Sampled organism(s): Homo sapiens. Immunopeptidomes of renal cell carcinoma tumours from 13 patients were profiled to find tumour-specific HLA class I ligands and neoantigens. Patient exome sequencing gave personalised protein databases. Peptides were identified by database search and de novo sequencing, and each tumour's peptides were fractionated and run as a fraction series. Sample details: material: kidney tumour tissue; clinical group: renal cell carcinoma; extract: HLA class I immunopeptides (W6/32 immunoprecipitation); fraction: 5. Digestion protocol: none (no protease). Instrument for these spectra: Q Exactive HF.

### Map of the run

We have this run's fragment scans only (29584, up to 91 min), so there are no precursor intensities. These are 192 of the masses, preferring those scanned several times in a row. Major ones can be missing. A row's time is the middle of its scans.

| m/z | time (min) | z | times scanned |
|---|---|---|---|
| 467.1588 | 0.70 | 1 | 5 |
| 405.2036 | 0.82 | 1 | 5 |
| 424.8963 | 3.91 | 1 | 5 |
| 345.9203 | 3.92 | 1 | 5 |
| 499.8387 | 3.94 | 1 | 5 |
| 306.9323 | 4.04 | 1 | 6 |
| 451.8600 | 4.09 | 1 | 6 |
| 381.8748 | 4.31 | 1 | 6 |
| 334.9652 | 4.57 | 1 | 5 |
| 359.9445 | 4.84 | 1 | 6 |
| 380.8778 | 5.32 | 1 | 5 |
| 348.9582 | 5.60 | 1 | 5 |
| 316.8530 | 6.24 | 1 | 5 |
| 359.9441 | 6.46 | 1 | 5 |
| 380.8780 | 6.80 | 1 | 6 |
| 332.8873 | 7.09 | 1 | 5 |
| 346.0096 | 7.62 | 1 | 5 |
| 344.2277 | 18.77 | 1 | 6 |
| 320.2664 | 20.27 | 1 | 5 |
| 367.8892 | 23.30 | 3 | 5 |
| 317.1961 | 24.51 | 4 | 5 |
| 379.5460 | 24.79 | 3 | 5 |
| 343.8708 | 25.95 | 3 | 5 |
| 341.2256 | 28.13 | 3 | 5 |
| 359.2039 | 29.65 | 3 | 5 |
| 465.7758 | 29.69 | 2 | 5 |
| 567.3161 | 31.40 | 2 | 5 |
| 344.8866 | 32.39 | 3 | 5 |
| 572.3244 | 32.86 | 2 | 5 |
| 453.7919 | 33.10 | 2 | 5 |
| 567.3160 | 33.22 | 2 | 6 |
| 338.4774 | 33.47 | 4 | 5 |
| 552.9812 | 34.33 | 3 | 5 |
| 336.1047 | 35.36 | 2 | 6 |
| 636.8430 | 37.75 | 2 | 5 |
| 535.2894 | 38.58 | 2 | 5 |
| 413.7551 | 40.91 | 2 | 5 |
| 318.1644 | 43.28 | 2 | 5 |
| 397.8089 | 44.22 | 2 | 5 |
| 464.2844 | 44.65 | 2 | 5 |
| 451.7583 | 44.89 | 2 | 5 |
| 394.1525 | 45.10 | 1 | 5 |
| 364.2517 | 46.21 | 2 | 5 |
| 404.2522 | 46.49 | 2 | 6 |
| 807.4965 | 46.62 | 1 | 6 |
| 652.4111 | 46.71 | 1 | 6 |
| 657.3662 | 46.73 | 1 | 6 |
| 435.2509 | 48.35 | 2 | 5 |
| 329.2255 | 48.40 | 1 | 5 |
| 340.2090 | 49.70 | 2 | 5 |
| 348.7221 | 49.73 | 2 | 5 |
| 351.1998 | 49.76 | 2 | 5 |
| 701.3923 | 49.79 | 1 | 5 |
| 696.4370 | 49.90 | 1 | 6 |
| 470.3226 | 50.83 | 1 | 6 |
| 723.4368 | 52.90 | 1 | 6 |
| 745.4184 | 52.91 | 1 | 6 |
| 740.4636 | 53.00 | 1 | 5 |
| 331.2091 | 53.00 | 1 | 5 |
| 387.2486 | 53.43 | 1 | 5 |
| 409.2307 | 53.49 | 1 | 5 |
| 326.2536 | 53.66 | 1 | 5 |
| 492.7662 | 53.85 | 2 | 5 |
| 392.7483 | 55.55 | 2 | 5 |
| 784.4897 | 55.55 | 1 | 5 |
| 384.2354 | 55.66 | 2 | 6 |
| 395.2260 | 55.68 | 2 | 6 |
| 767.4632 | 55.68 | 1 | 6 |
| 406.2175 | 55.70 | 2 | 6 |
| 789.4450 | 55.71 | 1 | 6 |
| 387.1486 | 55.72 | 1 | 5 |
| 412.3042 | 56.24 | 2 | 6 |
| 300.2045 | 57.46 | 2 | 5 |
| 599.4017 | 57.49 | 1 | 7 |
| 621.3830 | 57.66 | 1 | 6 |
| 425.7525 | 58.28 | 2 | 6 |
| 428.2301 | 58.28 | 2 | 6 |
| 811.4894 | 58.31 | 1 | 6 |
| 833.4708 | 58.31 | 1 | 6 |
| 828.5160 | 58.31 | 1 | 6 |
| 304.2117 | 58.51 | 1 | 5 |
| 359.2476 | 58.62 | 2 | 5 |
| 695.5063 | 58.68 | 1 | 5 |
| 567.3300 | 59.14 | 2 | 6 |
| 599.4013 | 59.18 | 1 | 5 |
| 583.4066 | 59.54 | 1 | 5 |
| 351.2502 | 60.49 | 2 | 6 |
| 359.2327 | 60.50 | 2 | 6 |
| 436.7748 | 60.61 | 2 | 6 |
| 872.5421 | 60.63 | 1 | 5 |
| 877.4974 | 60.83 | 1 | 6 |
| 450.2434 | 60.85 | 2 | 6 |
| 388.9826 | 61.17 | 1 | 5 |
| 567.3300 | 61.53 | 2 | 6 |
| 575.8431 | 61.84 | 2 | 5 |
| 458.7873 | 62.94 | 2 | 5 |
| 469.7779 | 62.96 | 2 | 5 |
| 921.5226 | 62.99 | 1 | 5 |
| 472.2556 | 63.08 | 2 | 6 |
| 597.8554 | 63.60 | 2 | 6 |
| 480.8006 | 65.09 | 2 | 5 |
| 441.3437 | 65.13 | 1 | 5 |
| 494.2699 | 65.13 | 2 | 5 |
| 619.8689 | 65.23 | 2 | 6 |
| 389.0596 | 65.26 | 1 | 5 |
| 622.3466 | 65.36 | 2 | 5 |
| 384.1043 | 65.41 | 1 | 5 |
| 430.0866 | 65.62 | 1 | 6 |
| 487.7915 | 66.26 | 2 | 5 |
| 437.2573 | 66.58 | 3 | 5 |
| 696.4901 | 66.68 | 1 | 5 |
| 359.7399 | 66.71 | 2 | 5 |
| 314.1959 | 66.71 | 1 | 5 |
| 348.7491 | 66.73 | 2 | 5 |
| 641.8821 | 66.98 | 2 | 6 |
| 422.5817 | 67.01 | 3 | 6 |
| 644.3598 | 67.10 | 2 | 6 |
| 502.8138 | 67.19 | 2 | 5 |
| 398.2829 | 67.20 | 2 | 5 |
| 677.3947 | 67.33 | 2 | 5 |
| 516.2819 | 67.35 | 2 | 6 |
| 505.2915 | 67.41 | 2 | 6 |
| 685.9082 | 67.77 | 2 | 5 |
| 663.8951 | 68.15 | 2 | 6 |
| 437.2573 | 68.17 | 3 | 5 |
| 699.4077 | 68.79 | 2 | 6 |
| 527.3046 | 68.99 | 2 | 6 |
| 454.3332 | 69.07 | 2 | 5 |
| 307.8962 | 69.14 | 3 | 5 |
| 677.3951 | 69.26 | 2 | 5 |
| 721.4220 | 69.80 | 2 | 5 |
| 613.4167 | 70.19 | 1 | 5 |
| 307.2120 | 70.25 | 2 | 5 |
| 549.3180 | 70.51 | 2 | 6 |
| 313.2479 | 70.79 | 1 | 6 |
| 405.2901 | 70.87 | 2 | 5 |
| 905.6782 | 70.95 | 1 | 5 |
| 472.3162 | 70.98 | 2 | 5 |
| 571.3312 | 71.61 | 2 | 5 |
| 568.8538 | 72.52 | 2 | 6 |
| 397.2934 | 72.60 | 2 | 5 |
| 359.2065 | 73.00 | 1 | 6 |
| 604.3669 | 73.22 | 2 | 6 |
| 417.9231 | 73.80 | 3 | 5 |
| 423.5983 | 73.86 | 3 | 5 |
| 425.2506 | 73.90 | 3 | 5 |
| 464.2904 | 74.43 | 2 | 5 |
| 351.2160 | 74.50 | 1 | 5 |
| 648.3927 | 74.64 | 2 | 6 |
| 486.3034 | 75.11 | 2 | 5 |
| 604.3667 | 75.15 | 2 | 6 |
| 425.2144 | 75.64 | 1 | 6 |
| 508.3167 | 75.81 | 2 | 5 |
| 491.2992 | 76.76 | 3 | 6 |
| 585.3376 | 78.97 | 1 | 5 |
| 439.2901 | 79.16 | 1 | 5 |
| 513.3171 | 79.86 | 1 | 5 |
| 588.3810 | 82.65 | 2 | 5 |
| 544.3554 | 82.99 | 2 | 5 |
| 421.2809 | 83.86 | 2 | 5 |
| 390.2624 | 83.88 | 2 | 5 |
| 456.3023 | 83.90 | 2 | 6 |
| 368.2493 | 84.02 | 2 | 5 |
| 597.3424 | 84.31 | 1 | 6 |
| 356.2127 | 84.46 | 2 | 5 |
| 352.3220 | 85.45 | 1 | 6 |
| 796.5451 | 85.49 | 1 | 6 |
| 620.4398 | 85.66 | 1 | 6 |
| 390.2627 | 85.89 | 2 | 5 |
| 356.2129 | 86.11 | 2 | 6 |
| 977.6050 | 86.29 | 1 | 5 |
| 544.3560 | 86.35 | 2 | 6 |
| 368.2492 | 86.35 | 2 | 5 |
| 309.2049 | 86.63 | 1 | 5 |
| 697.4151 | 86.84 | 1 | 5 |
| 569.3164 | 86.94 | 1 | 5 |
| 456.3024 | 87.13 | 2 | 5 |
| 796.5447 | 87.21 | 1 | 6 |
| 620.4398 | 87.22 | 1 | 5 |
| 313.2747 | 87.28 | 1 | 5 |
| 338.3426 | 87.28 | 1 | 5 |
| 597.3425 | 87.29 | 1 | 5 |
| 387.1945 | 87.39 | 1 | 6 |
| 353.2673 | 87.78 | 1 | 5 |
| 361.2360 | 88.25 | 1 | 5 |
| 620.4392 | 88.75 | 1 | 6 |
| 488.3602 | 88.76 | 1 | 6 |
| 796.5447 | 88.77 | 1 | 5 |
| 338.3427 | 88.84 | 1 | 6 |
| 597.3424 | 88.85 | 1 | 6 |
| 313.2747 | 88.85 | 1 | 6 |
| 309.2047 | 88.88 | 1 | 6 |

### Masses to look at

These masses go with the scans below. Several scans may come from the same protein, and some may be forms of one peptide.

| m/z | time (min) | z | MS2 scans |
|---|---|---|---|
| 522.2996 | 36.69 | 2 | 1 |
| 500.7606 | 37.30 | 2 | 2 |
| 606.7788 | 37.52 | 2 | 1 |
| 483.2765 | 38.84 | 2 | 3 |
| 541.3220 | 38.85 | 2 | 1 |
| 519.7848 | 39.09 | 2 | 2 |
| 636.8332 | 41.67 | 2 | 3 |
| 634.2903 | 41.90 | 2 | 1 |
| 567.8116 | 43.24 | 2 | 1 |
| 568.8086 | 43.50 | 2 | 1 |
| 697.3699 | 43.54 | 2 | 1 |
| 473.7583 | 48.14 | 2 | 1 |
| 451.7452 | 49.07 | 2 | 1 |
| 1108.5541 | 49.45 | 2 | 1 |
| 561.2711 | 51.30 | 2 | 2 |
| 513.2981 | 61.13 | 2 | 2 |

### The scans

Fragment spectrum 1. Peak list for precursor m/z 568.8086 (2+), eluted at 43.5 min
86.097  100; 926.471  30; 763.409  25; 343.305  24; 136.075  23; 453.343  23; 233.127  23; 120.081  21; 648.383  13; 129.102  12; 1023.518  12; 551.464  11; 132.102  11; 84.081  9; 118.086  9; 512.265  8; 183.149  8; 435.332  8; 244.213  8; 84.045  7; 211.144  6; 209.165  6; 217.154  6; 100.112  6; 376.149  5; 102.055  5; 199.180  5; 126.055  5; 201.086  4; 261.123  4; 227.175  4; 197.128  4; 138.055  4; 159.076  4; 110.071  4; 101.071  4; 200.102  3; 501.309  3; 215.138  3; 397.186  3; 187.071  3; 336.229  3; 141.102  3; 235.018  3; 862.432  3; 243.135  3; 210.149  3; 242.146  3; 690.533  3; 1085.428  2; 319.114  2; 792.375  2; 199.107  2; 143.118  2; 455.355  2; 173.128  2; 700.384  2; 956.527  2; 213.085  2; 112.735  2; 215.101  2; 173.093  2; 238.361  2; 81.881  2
Possible sequences: {"IPYDFNRVI": "confident"}
Protein: Receptor-type tyrosine-protein phosphatase epsilon (PTPRE, P23469)
Interpreted peaks: 132.102 (y(1)); 501.309 (y(4)); 648.383 (y(5)); 763.409 (y(6)); 926.471 (y(7)); 1023.518 (y(8)); 512.265 (y(8)++); 211.144 (b(2)); 183.149 (a(2)); 233.127 (int PY-CO); 261.123 (int PY); 376.149 (int PYD); 86.097 (imm L/I); 120.081 (imm F); 136.075 (imm Y)

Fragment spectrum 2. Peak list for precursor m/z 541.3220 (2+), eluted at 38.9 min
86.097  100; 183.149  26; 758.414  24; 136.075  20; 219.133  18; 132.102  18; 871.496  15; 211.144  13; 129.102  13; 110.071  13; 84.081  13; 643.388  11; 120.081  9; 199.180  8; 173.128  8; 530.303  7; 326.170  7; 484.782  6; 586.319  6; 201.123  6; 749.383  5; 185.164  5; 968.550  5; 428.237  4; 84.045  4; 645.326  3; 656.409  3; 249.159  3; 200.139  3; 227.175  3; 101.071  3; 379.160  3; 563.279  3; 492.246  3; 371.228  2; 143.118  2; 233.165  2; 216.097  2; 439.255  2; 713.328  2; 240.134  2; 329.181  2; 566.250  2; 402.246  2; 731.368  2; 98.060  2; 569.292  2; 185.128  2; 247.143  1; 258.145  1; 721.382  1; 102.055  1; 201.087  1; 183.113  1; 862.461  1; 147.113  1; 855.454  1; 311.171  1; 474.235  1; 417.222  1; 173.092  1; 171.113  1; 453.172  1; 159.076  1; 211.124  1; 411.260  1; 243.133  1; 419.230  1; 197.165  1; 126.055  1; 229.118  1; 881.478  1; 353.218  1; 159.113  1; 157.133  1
Possible sequences: {"LPLDIQNRI": "confident"}
Protein: TOM1-like protein 1 (TOM1L1, O75674)
Interpreted peaks: 132.102 (y(1)); 402.246 (y(3)); 530.303 (y(4)); 643.388 (y(5)); 758.414 (y(6)); 871.496 (y(7)); 968.550 (y(8)); 484.782 (y(8)++); 211.144 (b(2)); 439.255 (b(4)); 183.149 (a(2)); 411.260 (a(4)); 201.123 (int LD-CO); 229.118 (int LD); 326.170 (int PLD); 84.045 (imm Q-NH3); 86.097 (imm L/I); 101.071 (imm Q)

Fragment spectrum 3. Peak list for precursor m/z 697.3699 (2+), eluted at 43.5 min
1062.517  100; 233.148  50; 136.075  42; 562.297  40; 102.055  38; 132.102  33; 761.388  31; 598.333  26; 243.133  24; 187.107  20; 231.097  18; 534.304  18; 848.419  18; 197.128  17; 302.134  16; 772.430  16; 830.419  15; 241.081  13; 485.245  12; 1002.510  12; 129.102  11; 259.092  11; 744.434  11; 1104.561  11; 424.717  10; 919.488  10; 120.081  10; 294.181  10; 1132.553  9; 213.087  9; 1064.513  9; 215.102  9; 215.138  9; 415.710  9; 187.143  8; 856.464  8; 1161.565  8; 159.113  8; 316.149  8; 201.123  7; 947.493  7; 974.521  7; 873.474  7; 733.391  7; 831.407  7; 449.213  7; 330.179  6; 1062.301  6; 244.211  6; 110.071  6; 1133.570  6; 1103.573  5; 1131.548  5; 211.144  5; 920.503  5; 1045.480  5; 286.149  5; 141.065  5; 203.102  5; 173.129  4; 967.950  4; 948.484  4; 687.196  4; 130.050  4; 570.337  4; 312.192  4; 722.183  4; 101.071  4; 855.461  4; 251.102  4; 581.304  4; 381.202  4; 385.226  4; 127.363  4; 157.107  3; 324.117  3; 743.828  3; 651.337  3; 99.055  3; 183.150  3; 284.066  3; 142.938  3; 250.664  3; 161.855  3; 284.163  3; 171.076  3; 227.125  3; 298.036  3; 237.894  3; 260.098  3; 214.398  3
Possible sequences: {"REAQLYSVDVTL": "confident"}
Protein: Zinc finger protein RFP (TRIM27, P14373)
Interpreted peaks: 132.102 (y(1)); 233.148 (y(2)); 286.149 (b(2)); 485.245 (b(4)); 598.333 (b(5)); 761.388 (b(6)); 381.202 (b(6)++); 848.419 (b(7)); 424.717 (b(7)++); 947.493 (b(8)); 1062.517 (b(9)); 581.304 (b(10)++); 215.138 (y(2)-H2O); 830.419 (b(7)-H2O); 831.407 (b(7)-NH3); 415.710 (b(7)-H2O++); 1045.480 (b(9)-NH3); 570.337 (a(5)); 302.134 (int SVD); 316.149 (int DVT); 101.071 (imm Q); 102.055 (imm E); 136.075 (imm Y)

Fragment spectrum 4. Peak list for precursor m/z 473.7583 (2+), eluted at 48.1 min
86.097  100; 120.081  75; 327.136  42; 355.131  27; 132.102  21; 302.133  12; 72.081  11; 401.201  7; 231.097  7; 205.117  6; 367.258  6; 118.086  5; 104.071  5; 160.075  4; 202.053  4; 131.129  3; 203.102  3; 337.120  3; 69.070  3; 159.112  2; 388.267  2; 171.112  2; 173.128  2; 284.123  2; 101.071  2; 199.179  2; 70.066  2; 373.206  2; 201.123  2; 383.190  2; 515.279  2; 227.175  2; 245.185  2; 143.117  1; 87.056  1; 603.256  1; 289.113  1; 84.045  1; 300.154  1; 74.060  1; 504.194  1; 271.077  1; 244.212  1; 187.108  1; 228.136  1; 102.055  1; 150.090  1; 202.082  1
Possible sequences: {"TEAVVDSIL": "confident"}
Protein: T-complex protein 1 subunit zeta (CCT6A, P40227)
Interpreted peaks: 132.102 (y(1)); 245.185 (y(2)); 231.097 (b(2)); 302.133 (b(3)); 401.201 (b(4)); 227.175 (y(2)-H2O); 284.123 (b(3)-H2O); 383.190 (b(4)-H2O); 74.060 (a(1)); 203.102 (a(2)); 373.206 (a(4)); 143.117 (int AV-CO); 171.112 (int AV); 173.128 (int SI-CO); 201.123 (int SI); 300.154 (int EAV); 72.081 (imm V); 84.045 (imm E-H2O); 86.097 (imm L/I); 102.055 (imm E)

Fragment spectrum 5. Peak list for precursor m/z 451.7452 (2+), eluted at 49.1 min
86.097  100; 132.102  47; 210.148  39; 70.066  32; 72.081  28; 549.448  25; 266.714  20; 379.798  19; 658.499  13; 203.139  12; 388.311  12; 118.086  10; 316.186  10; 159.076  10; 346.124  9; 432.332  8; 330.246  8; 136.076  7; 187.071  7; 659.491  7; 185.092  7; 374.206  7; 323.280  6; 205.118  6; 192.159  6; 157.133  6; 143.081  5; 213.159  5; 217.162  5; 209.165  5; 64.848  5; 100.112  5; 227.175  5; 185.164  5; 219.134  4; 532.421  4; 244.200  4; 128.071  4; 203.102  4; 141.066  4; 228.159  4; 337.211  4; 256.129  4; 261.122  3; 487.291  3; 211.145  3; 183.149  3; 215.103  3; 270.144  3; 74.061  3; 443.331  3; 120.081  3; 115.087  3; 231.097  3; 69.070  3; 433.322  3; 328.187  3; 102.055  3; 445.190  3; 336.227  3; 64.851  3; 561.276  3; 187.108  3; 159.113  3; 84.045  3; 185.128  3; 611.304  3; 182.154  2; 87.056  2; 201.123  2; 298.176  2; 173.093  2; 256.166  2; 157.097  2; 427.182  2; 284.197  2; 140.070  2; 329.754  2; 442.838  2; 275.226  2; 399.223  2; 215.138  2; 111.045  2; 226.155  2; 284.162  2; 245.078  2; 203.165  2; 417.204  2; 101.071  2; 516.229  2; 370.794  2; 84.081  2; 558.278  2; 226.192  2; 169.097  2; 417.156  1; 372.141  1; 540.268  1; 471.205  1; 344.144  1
Possible sequences: {"TEDVLAAAL": "confident"}
Protein: GPI-anchor transamidase component PIGS (PIGS, Q96S52)
Interpreted peaks: 132.102 (y(1)); 203.139 (y(2)); 231.097 (b(2)); 346.124 (b(3)); 445.190 (b(4)); 558.278 (b(5)); 185.128 (y(2)-H2O); 256.166 (y(3)-H2O); 427.182 (b(4)-H2O); 540.268 (b(5)-H2O); 611.304 (b(6)-H2O); 74.061 (a(1)); 203.102 (a(2)); 284.197 (int VLA); 328.187 (int DVL); 344.144 (int EDV); 399.223 (int DVLA); 72.081 (imm V); 84.045 (imm E-H2O); 86.097 (imm L/I); 102.055 (imm E)

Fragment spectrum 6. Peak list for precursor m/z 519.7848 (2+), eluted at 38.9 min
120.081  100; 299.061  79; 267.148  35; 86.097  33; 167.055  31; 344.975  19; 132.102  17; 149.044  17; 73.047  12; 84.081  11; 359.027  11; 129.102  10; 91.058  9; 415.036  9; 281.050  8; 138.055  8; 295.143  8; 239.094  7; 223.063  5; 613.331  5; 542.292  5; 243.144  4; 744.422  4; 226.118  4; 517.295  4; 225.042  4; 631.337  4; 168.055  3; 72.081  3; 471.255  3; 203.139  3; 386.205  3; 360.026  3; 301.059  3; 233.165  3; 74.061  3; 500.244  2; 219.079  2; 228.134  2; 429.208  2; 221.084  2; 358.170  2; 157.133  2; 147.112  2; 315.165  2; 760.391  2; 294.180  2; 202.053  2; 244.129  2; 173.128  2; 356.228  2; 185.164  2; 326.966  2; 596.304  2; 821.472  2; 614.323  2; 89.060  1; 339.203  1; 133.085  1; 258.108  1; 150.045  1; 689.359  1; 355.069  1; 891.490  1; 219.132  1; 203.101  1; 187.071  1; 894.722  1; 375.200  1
Possible sequences: {"FFLNKDAAL": "confident"}
Protein: Vascular endothelial growth factor receptor 1 (FLT1, P17948)
Interpreted peaks: 132.102 (y(1)); 203.139 (y(2)); 517.295 (y(5)); 631.337 (y(6)); 744.422 (y(7)); 891.490 (y(8)); 295.143 (b(2)); 613.331 (y(6)-H2O); 267.148 (a(2)); 258.108 (int DAA); 315.165 (int KDA); 356.228 (int LNK); 358.170 (int NKD); 375.200 (int FLN); 429.208 (int NKDA); 471.255 (int LNKD); 84.081 (imm K-NH3); 86.097 (imm L/I); 120.081 (imm F)

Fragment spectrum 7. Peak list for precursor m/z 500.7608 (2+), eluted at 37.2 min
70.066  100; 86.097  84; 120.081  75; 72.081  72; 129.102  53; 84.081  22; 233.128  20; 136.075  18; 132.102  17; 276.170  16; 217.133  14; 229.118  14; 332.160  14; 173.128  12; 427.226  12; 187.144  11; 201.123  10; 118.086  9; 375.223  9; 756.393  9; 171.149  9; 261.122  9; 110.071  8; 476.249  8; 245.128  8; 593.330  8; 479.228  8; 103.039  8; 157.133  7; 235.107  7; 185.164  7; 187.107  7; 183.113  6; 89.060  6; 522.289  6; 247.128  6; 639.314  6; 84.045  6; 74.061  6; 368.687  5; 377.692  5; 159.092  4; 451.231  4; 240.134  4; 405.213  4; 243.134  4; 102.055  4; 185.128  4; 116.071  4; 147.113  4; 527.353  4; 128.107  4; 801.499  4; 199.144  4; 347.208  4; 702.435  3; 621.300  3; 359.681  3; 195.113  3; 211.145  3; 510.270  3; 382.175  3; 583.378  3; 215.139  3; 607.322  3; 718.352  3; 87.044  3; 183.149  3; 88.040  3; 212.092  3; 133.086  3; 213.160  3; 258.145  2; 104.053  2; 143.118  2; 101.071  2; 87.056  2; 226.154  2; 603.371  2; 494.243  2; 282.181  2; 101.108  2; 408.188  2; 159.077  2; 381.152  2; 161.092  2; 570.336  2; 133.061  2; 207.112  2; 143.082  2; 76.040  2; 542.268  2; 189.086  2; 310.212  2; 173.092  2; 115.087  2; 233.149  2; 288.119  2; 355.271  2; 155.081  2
Possible sequences: {"FPYAFKEV": "confident"}
Protein: DNA polymerase alpha catalytic subunit (POLA1, P09884)
Interpreted peaks: 118.086 (y(1)); 247.128 (y(2)); 375.223 (y(3)); 522.289 (y(4)); 593.330 (y(5)); 756.393 (y(6)); 427.226 (y(7)++); 245.128 (b(2)); 408.188 (b(3)); 479.228 (b(4)); 229.118 (y(2)-H2O); 217.133 (a(2)); 451.231 (a(4)); 207.112 (int YA-CO); 233.128 (int PY-CO); 235.107 (int YA); 240.134 (int KE-H2O); 258.145 (int KE); 261.122 (int PY); 276.170 (int FK); 332.160 (int PYA); 347.208 (int AFK); 382.175 (int YAF); 405.213 (int FKE); 476.249 (int AFKE); 510.270 (int YAFK); 607.322 (int PYAFK); 70.066 (imm P); 72.081 (imm V); 84.045 (imm E-H2O); 84.081 (imm K-NH3); 101.108 (imm K); 102.055 (imm E); 120.081 (imm F); 136.075 (imm Y)

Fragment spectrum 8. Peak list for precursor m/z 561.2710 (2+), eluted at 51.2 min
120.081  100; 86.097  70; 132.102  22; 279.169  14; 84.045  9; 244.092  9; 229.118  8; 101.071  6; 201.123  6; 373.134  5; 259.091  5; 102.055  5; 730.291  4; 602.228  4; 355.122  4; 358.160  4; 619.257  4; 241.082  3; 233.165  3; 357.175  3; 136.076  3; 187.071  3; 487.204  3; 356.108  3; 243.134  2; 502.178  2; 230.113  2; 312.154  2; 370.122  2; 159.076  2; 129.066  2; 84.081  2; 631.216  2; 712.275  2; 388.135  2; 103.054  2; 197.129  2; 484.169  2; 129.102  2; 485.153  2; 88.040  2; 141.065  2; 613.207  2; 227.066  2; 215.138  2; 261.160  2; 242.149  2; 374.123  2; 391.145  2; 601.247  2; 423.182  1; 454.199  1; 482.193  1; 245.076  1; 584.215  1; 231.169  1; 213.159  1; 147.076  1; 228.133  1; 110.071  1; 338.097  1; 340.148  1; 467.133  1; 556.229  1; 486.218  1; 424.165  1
Possible sequences: {"VEEEDQIFL": "confident"}
Protein: Nuclear envelope pore membrane protein POM 121 (POM121, Q96HA1) (or a close relative)
Interpreted peaks: 132.102 (y(1)); 279.169 (y(2)); 229.118 (b(2)); 358.160 (b(3)); 487.204 (b(4)); 602.228 (b(5)); 730.291 (b(6)); 261.160 (y(2)-H2O); 340.148 (b(3)-H2O); 584.215 (b(5)-H2O); 712.275 (b(6)-H2O); 201.123 (a(2)); 227.066 (int ED-H2O); 241.082 (int EE-H2O); 242.149 (int QI); 244.092 (int DQ); 245.076 (int ED); 259.091 (int EE); 355.122 (int EDQ-H2O); 357.175 (int DQI); 370.122 (int EEE-H2O); 373.134 (int EDQ); 388.135 (int EEE); 486.218 (int EDQI); 502.178 (int EEDQ); 84.045 (imm E-H2O); 86.097 (imm L/I); 88.040 (imm D); 101.071 (imm Q); 102.055 (imm E); 120.081 (imm F)

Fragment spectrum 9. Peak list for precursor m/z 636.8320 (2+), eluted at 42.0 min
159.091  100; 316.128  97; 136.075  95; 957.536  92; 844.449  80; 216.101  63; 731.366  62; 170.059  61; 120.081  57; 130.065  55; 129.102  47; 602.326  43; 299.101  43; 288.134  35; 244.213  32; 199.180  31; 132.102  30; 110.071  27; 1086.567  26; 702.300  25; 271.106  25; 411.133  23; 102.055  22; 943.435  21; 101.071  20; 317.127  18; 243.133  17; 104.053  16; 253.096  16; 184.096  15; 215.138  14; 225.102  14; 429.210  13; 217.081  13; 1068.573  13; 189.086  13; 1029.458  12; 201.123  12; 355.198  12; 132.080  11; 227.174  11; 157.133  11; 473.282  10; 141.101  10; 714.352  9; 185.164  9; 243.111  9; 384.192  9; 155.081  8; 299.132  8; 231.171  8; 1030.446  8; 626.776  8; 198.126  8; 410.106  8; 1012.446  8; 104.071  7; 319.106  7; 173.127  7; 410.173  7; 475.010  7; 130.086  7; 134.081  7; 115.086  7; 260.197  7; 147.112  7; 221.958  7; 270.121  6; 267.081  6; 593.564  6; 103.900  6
Possible sequences: {"WEIIEERNAL": "confident"}
Protein: WD repeat-containing protein 93 (WDR93, Q6P2C0)
Interpreted peaks: 132.102 (y(1)); 473.282 (y(4)); 602.326 (y(5)); 731.366 (y(6)); 844.449 (y(7)); 957.536 (y(8)); 1086.567 (y(9)); 316.128 (b(2)); 429.210 (b(3)); 1068.573 (y(9)-H2O); 288.134 (a(2)); 102.055 (imm E); 159.091 (imm W)

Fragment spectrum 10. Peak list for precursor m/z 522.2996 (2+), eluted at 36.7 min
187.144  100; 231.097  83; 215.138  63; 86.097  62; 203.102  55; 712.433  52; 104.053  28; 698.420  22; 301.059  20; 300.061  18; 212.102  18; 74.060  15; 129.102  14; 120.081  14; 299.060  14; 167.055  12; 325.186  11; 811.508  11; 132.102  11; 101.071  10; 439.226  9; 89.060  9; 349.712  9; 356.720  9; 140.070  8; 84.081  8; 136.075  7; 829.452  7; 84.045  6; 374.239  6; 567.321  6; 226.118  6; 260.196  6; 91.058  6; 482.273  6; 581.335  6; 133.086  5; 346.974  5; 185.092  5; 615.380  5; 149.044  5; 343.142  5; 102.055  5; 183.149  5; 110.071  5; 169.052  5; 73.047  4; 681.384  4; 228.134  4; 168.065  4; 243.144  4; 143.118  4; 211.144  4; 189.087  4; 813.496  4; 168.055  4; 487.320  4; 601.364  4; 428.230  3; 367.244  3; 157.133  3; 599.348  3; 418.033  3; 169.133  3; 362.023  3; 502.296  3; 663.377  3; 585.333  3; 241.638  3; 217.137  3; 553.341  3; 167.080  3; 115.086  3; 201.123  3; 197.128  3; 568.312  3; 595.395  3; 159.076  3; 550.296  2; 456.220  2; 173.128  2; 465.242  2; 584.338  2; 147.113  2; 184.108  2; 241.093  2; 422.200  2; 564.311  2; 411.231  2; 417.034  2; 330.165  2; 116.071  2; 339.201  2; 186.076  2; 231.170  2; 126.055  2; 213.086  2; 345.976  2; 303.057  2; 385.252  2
Possible sequences: {"TLMPNINKL": "confident"}
Protein: Ectonucleotide pyrophosphatase/phosphodiesterase family member 3 (ENPP3, O14638)
Interpreted peaks: 132.102 (y(1)); 260.196 (y(2)); 374.239 (y(3)); 487.320 (y(4)); 601.364 (y(5)); 698.420 (y(6)); 349.712 (y(6)++); 829.452 (y(7)); 215.138 (b(2)); 584.338 (y(5)-NH3); 681.384 (y(6)-NH3); 197.128 (b(2)-H2O); 74.060 (a(1)); 187.144 (a(2)); 325.186 (int PNI); 343.142 (int MPN); 439.226 (int PNIN); 567.321 (int PNINK); 84.081 (imm K-NH3); 86.097 (imm L/I); 104.053 (imm M)

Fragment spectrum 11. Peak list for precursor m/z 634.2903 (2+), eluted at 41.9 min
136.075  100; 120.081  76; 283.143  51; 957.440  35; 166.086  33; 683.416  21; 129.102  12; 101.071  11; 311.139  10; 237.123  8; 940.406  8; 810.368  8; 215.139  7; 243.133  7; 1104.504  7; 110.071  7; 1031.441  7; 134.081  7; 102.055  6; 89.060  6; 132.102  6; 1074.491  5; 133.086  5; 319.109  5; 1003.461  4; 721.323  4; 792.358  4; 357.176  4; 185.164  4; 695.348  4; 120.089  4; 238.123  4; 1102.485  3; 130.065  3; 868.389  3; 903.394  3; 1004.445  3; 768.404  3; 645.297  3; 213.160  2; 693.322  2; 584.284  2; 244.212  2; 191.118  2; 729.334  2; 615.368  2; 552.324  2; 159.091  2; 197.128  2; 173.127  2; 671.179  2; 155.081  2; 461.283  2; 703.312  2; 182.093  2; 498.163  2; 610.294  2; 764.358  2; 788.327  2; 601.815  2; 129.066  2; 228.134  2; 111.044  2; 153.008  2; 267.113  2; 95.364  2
Possible sequences: {"YFFDRSSQAF": "confident"}
Protein: Potassium voltage-gated channel subfamily V member 1 (KCNV1, Q6PIU1)
Interpreted peaks: 166.086 (y(1)); 237.123 (y(2)); 695.348 (y(6)); 810.368 (y(7)); 957.440 (y(8)); 1104.504 (y(9)); 311.139 (b(2)); 729.334 (b(5)); 903.394 (b(7)); 1031.441 (b(8)); 1102.485 (b(9)); 792.358 (y(7)-H2O); 940.406 (y(8)-NH3); 283.143 (a(2)); 1003.461 (a(8)); 1074.491 (a(9)); 101.071 (imm Q); 120.081 (imm F); 136.075 (imm Y)

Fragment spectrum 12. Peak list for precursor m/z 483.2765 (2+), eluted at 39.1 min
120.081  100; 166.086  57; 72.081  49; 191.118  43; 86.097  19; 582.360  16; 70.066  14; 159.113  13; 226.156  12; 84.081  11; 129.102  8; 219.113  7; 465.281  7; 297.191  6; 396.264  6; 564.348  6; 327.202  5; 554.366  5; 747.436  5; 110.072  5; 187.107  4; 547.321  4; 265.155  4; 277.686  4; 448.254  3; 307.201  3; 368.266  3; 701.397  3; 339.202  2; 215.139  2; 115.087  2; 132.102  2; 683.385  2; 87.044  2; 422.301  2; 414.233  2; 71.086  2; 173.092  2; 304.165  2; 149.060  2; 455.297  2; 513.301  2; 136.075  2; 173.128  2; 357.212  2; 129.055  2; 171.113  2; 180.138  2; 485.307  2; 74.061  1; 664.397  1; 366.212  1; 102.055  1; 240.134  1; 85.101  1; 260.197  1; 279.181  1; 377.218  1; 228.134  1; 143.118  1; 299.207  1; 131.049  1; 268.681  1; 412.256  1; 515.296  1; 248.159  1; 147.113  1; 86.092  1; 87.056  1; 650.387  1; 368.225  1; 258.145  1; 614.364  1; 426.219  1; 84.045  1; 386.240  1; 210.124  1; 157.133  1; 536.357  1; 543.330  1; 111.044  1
Possible sequences: {"AFPKAVSVF": "confident"}
Protein: Monocarboxylate transporter 4 (SLC16A3, O15427)
Interpreted peaks: 166.086 (y(1)); 265.155 (y(2)); 650.387 (y(6)); 747.436 (y(7)); 219.113 (b(2)); 515.296 (b(5)); 614.364 (b(6)); 701.397 (b(7)); 683.385 (b(7)-H2O); 191.118 (a(2)); 143.118 (int AV-CO); 159.113 (int VS-CO); 171.113 (int AV); 187.107 (int VS); 226.156 (int PK); 240.134 (int AVS-H2O); 258.145 (int AVS); 297.191 (int PKA); 299.207 (int KAV); 357.212 (int AVSV); 386.240 (int KAVS); 582.360 (int PKAVSV); 70.066 (imm P); 72.081 (imm V); 84.081 (imm K-NH3); 120.081 (imm F)

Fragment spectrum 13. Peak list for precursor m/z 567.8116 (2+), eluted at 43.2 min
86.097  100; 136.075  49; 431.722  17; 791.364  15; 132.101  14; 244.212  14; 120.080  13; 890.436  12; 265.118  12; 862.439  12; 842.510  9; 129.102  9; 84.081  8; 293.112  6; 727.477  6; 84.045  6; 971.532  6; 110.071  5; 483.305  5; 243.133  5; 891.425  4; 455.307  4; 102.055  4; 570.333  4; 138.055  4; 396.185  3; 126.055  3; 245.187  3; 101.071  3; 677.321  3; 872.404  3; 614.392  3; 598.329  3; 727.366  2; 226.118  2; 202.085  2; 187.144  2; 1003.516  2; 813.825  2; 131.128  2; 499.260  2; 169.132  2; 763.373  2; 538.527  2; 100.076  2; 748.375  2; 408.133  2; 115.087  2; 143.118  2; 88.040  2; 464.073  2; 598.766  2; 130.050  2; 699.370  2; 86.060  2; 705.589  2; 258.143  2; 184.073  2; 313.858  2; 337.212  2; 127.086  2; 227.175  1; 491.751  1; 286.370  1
Possible sequences: {"YEDIRNVIL": "confident"}
Protein: Protein diaphanous homolog 2 (DIAPH2, O60879)
Interpreted peaks: 132.101 (y(1)); 245.187 (y(2)); 614.392 (y(5)); 727.477 (y(6)); 842.510 (y(7)); 971.532 (y(8)); 293.112 (b(2)); 408.133 (b(3)); 677.321 (b(5)); 791.364 (b(6)); 396.185 (b(6)++); 890.436 (b(7)); 1003.516 (b(8)); 227.175 (y(2)-H2O); 265.118 (a(2)); 763.373 (a(6)); 862.439 (a(7)); 483.305 (int IRNV); 499.260 (int DIRN); 84.045 (imm E-H2O); 86.097 (imm L/I); 88.040 (imm D); 102.055 (imm E); 136.075 (imm Y)

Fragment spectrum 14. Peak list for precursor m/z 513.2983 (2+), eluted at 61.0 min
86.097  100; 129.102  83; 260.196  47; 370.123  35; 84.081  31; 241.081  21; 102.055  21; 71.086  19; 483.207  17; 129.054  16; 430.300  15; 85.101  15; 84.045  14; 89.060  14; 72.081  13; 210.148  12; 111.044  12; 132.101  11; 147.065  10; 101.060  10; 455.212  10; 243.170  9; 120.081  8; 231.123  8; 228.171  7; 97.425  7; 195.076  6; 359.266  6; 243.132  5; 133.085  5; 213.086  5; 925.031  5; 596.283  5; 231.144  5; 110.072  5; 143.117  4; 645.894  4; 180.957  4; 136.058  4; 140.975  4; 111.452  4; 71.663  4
Possible sequences: {"[-17.0265]-QEELIAVKL": "confident"}
Protein: Ecotropic viral integration site 5 protein homolog (EVI5, O60447)
Interpreted peaks: 132.101 (y(1)); 260.196 (y(2)); 359.266 (y(3)); 430.300 (y(4)); 241.081 (b(2)); 370.123 (b(3)); 483.207 (b(4)); 243.170 (y(2)-NH3); 84.045 (a(1)); 213.086 (a(2)); 455.212 (a(4)); 228.171 (int VK); 243.132 (int EL); 72.081 (imm V); 84.081 (imm K-NH3); 86.097 (imm L/I); 102.055 (imm E)

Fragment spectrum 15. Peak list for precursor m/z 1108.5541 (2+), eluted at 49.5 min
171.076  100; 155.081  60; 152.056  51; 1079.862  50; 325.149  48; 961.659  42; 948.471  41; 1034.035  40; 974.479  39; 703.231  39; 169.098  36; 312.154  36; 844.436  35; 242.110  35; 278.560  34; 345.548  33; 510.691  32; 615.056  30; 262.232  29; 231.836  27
Possible sequences: not identified

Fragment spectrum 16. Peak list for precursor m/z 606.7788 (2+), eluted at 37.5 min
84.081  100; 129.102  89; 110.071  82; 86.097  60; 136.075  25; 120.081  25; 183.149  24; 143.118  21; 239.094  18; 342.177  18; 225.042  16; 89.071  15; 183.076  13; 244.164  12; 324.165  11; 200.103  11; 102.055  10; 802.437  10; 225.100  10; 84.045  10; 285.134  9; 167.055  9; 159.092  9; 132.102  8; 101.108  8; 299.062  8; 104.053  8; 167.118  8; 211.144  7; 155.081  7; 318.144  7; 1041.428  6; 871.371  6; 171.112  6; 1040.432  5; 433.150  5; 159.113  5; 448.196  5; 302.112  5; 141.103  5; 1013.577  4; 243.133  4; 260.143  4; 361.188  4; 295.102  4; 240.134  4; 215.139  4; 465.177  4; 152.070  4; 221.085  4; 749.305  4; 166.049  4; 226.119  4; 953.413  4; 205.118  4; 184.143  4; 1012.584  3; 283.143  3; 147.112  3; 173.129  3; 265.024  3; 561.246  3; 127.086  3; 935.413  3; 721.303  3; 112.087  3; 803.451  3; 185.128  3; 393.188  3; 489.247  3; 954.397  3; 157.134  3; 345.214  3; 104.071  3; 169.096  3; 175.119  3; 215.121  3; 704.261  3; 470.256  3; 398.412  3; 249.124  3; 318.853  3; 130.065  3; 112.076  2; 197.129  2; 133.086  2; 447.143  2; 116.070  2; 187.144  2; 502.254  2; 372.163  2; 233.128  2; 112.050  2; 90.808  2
Possible sequences: {"KMWDYFHSV": "confident"}
Protein: Ectonucleotide pyrophosphatase/phosphodiesterase family member 3 (ENPP3, O14638)
Interpreted peaks: 205.118 (y(2)); 342.177 (y(3)); 489.247 (y(4)); 953.413 (y(7)); 260.143 (b(2)); 561.246 (b(4)); 871.371 (b(6)); 324.165 (y(3)-H2O); 935.413 (y(7)-H2O); 101.108 (a(1)); 372.163 (int FHS); 433.150 (int MWD); 448.196 (int YFH); 465.177 (int WDY); 84.081 (imm K-NH3); 104.053 (imm M); 110.071 (imm H); 120.081 (imm F); 136.075 (imm Y); 159.092 (imm W)

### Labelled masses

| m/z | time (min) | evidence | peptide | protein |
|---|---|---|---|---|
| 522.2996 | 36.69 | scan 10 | TLMPNINKL | ENPP3 |
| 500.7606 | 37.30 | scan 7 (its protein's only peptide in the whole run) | FPYAFKEV | POLA1 (rests on one peptide) |
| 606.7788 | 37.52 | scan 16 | KMWDYFHSV | ENPP3 |
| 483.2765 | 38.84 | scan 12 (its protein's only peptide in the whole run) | AFPKAVSVF | SLC16A3 (rests on one peptide) |
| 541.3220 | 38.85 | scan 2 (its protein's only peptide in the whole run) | LPLDIQNRI | TOM1L1 (rests on one peptide) |
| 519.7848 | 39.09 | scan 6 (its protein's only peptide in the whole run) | FFLNKDAAL | FLT1 (rests on one peptide) |
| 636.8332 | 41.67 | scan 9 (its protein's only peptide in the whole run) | WEIIEERNAL | WDR93 (rests on one peptide) |
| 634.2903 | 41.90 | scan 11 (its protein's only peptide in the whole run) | YFFDRSSQAF | KCNV1 (rests on one peptide) |
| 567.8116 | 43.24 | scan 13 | YEDIRNVIL | DIAPH2 |
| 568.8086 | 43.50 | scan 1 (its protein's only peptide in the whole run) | IPYDFNRVI | PTPRE (rests on one peptide) |
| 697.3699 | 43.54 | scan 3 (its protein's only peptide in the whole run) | REAQLYSVDVTL | TRIM27 (rests on one peptide) |
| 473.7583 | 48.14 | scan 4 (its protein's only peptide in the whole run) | TEAVVDSIL | CCT6A (rests on one peptide) |
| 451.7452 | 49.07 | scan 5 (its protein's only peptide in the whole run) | TEDVLAAAL | PIGS (rests on one peptide) |
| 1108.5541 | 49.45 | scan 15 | unlabelled | - |
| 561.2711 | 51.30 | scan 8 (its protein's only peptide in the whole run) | VEEEDQIFL | POM121 (or a close relative) (rests on one peptide) |
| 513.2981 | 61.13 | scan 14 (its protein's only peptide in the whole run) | [-17.0265]-QEELIAVKL | EVI5 (rests on one peptide) |

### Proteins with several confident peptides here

- Scans 10 and 16: 2 peptides of Ectonucleotide pyrophosphatase/phosphodiesterase family member 3 (ENPP3, O14638). These scans cover residues 179-187 and 723-731 of its 875 residues.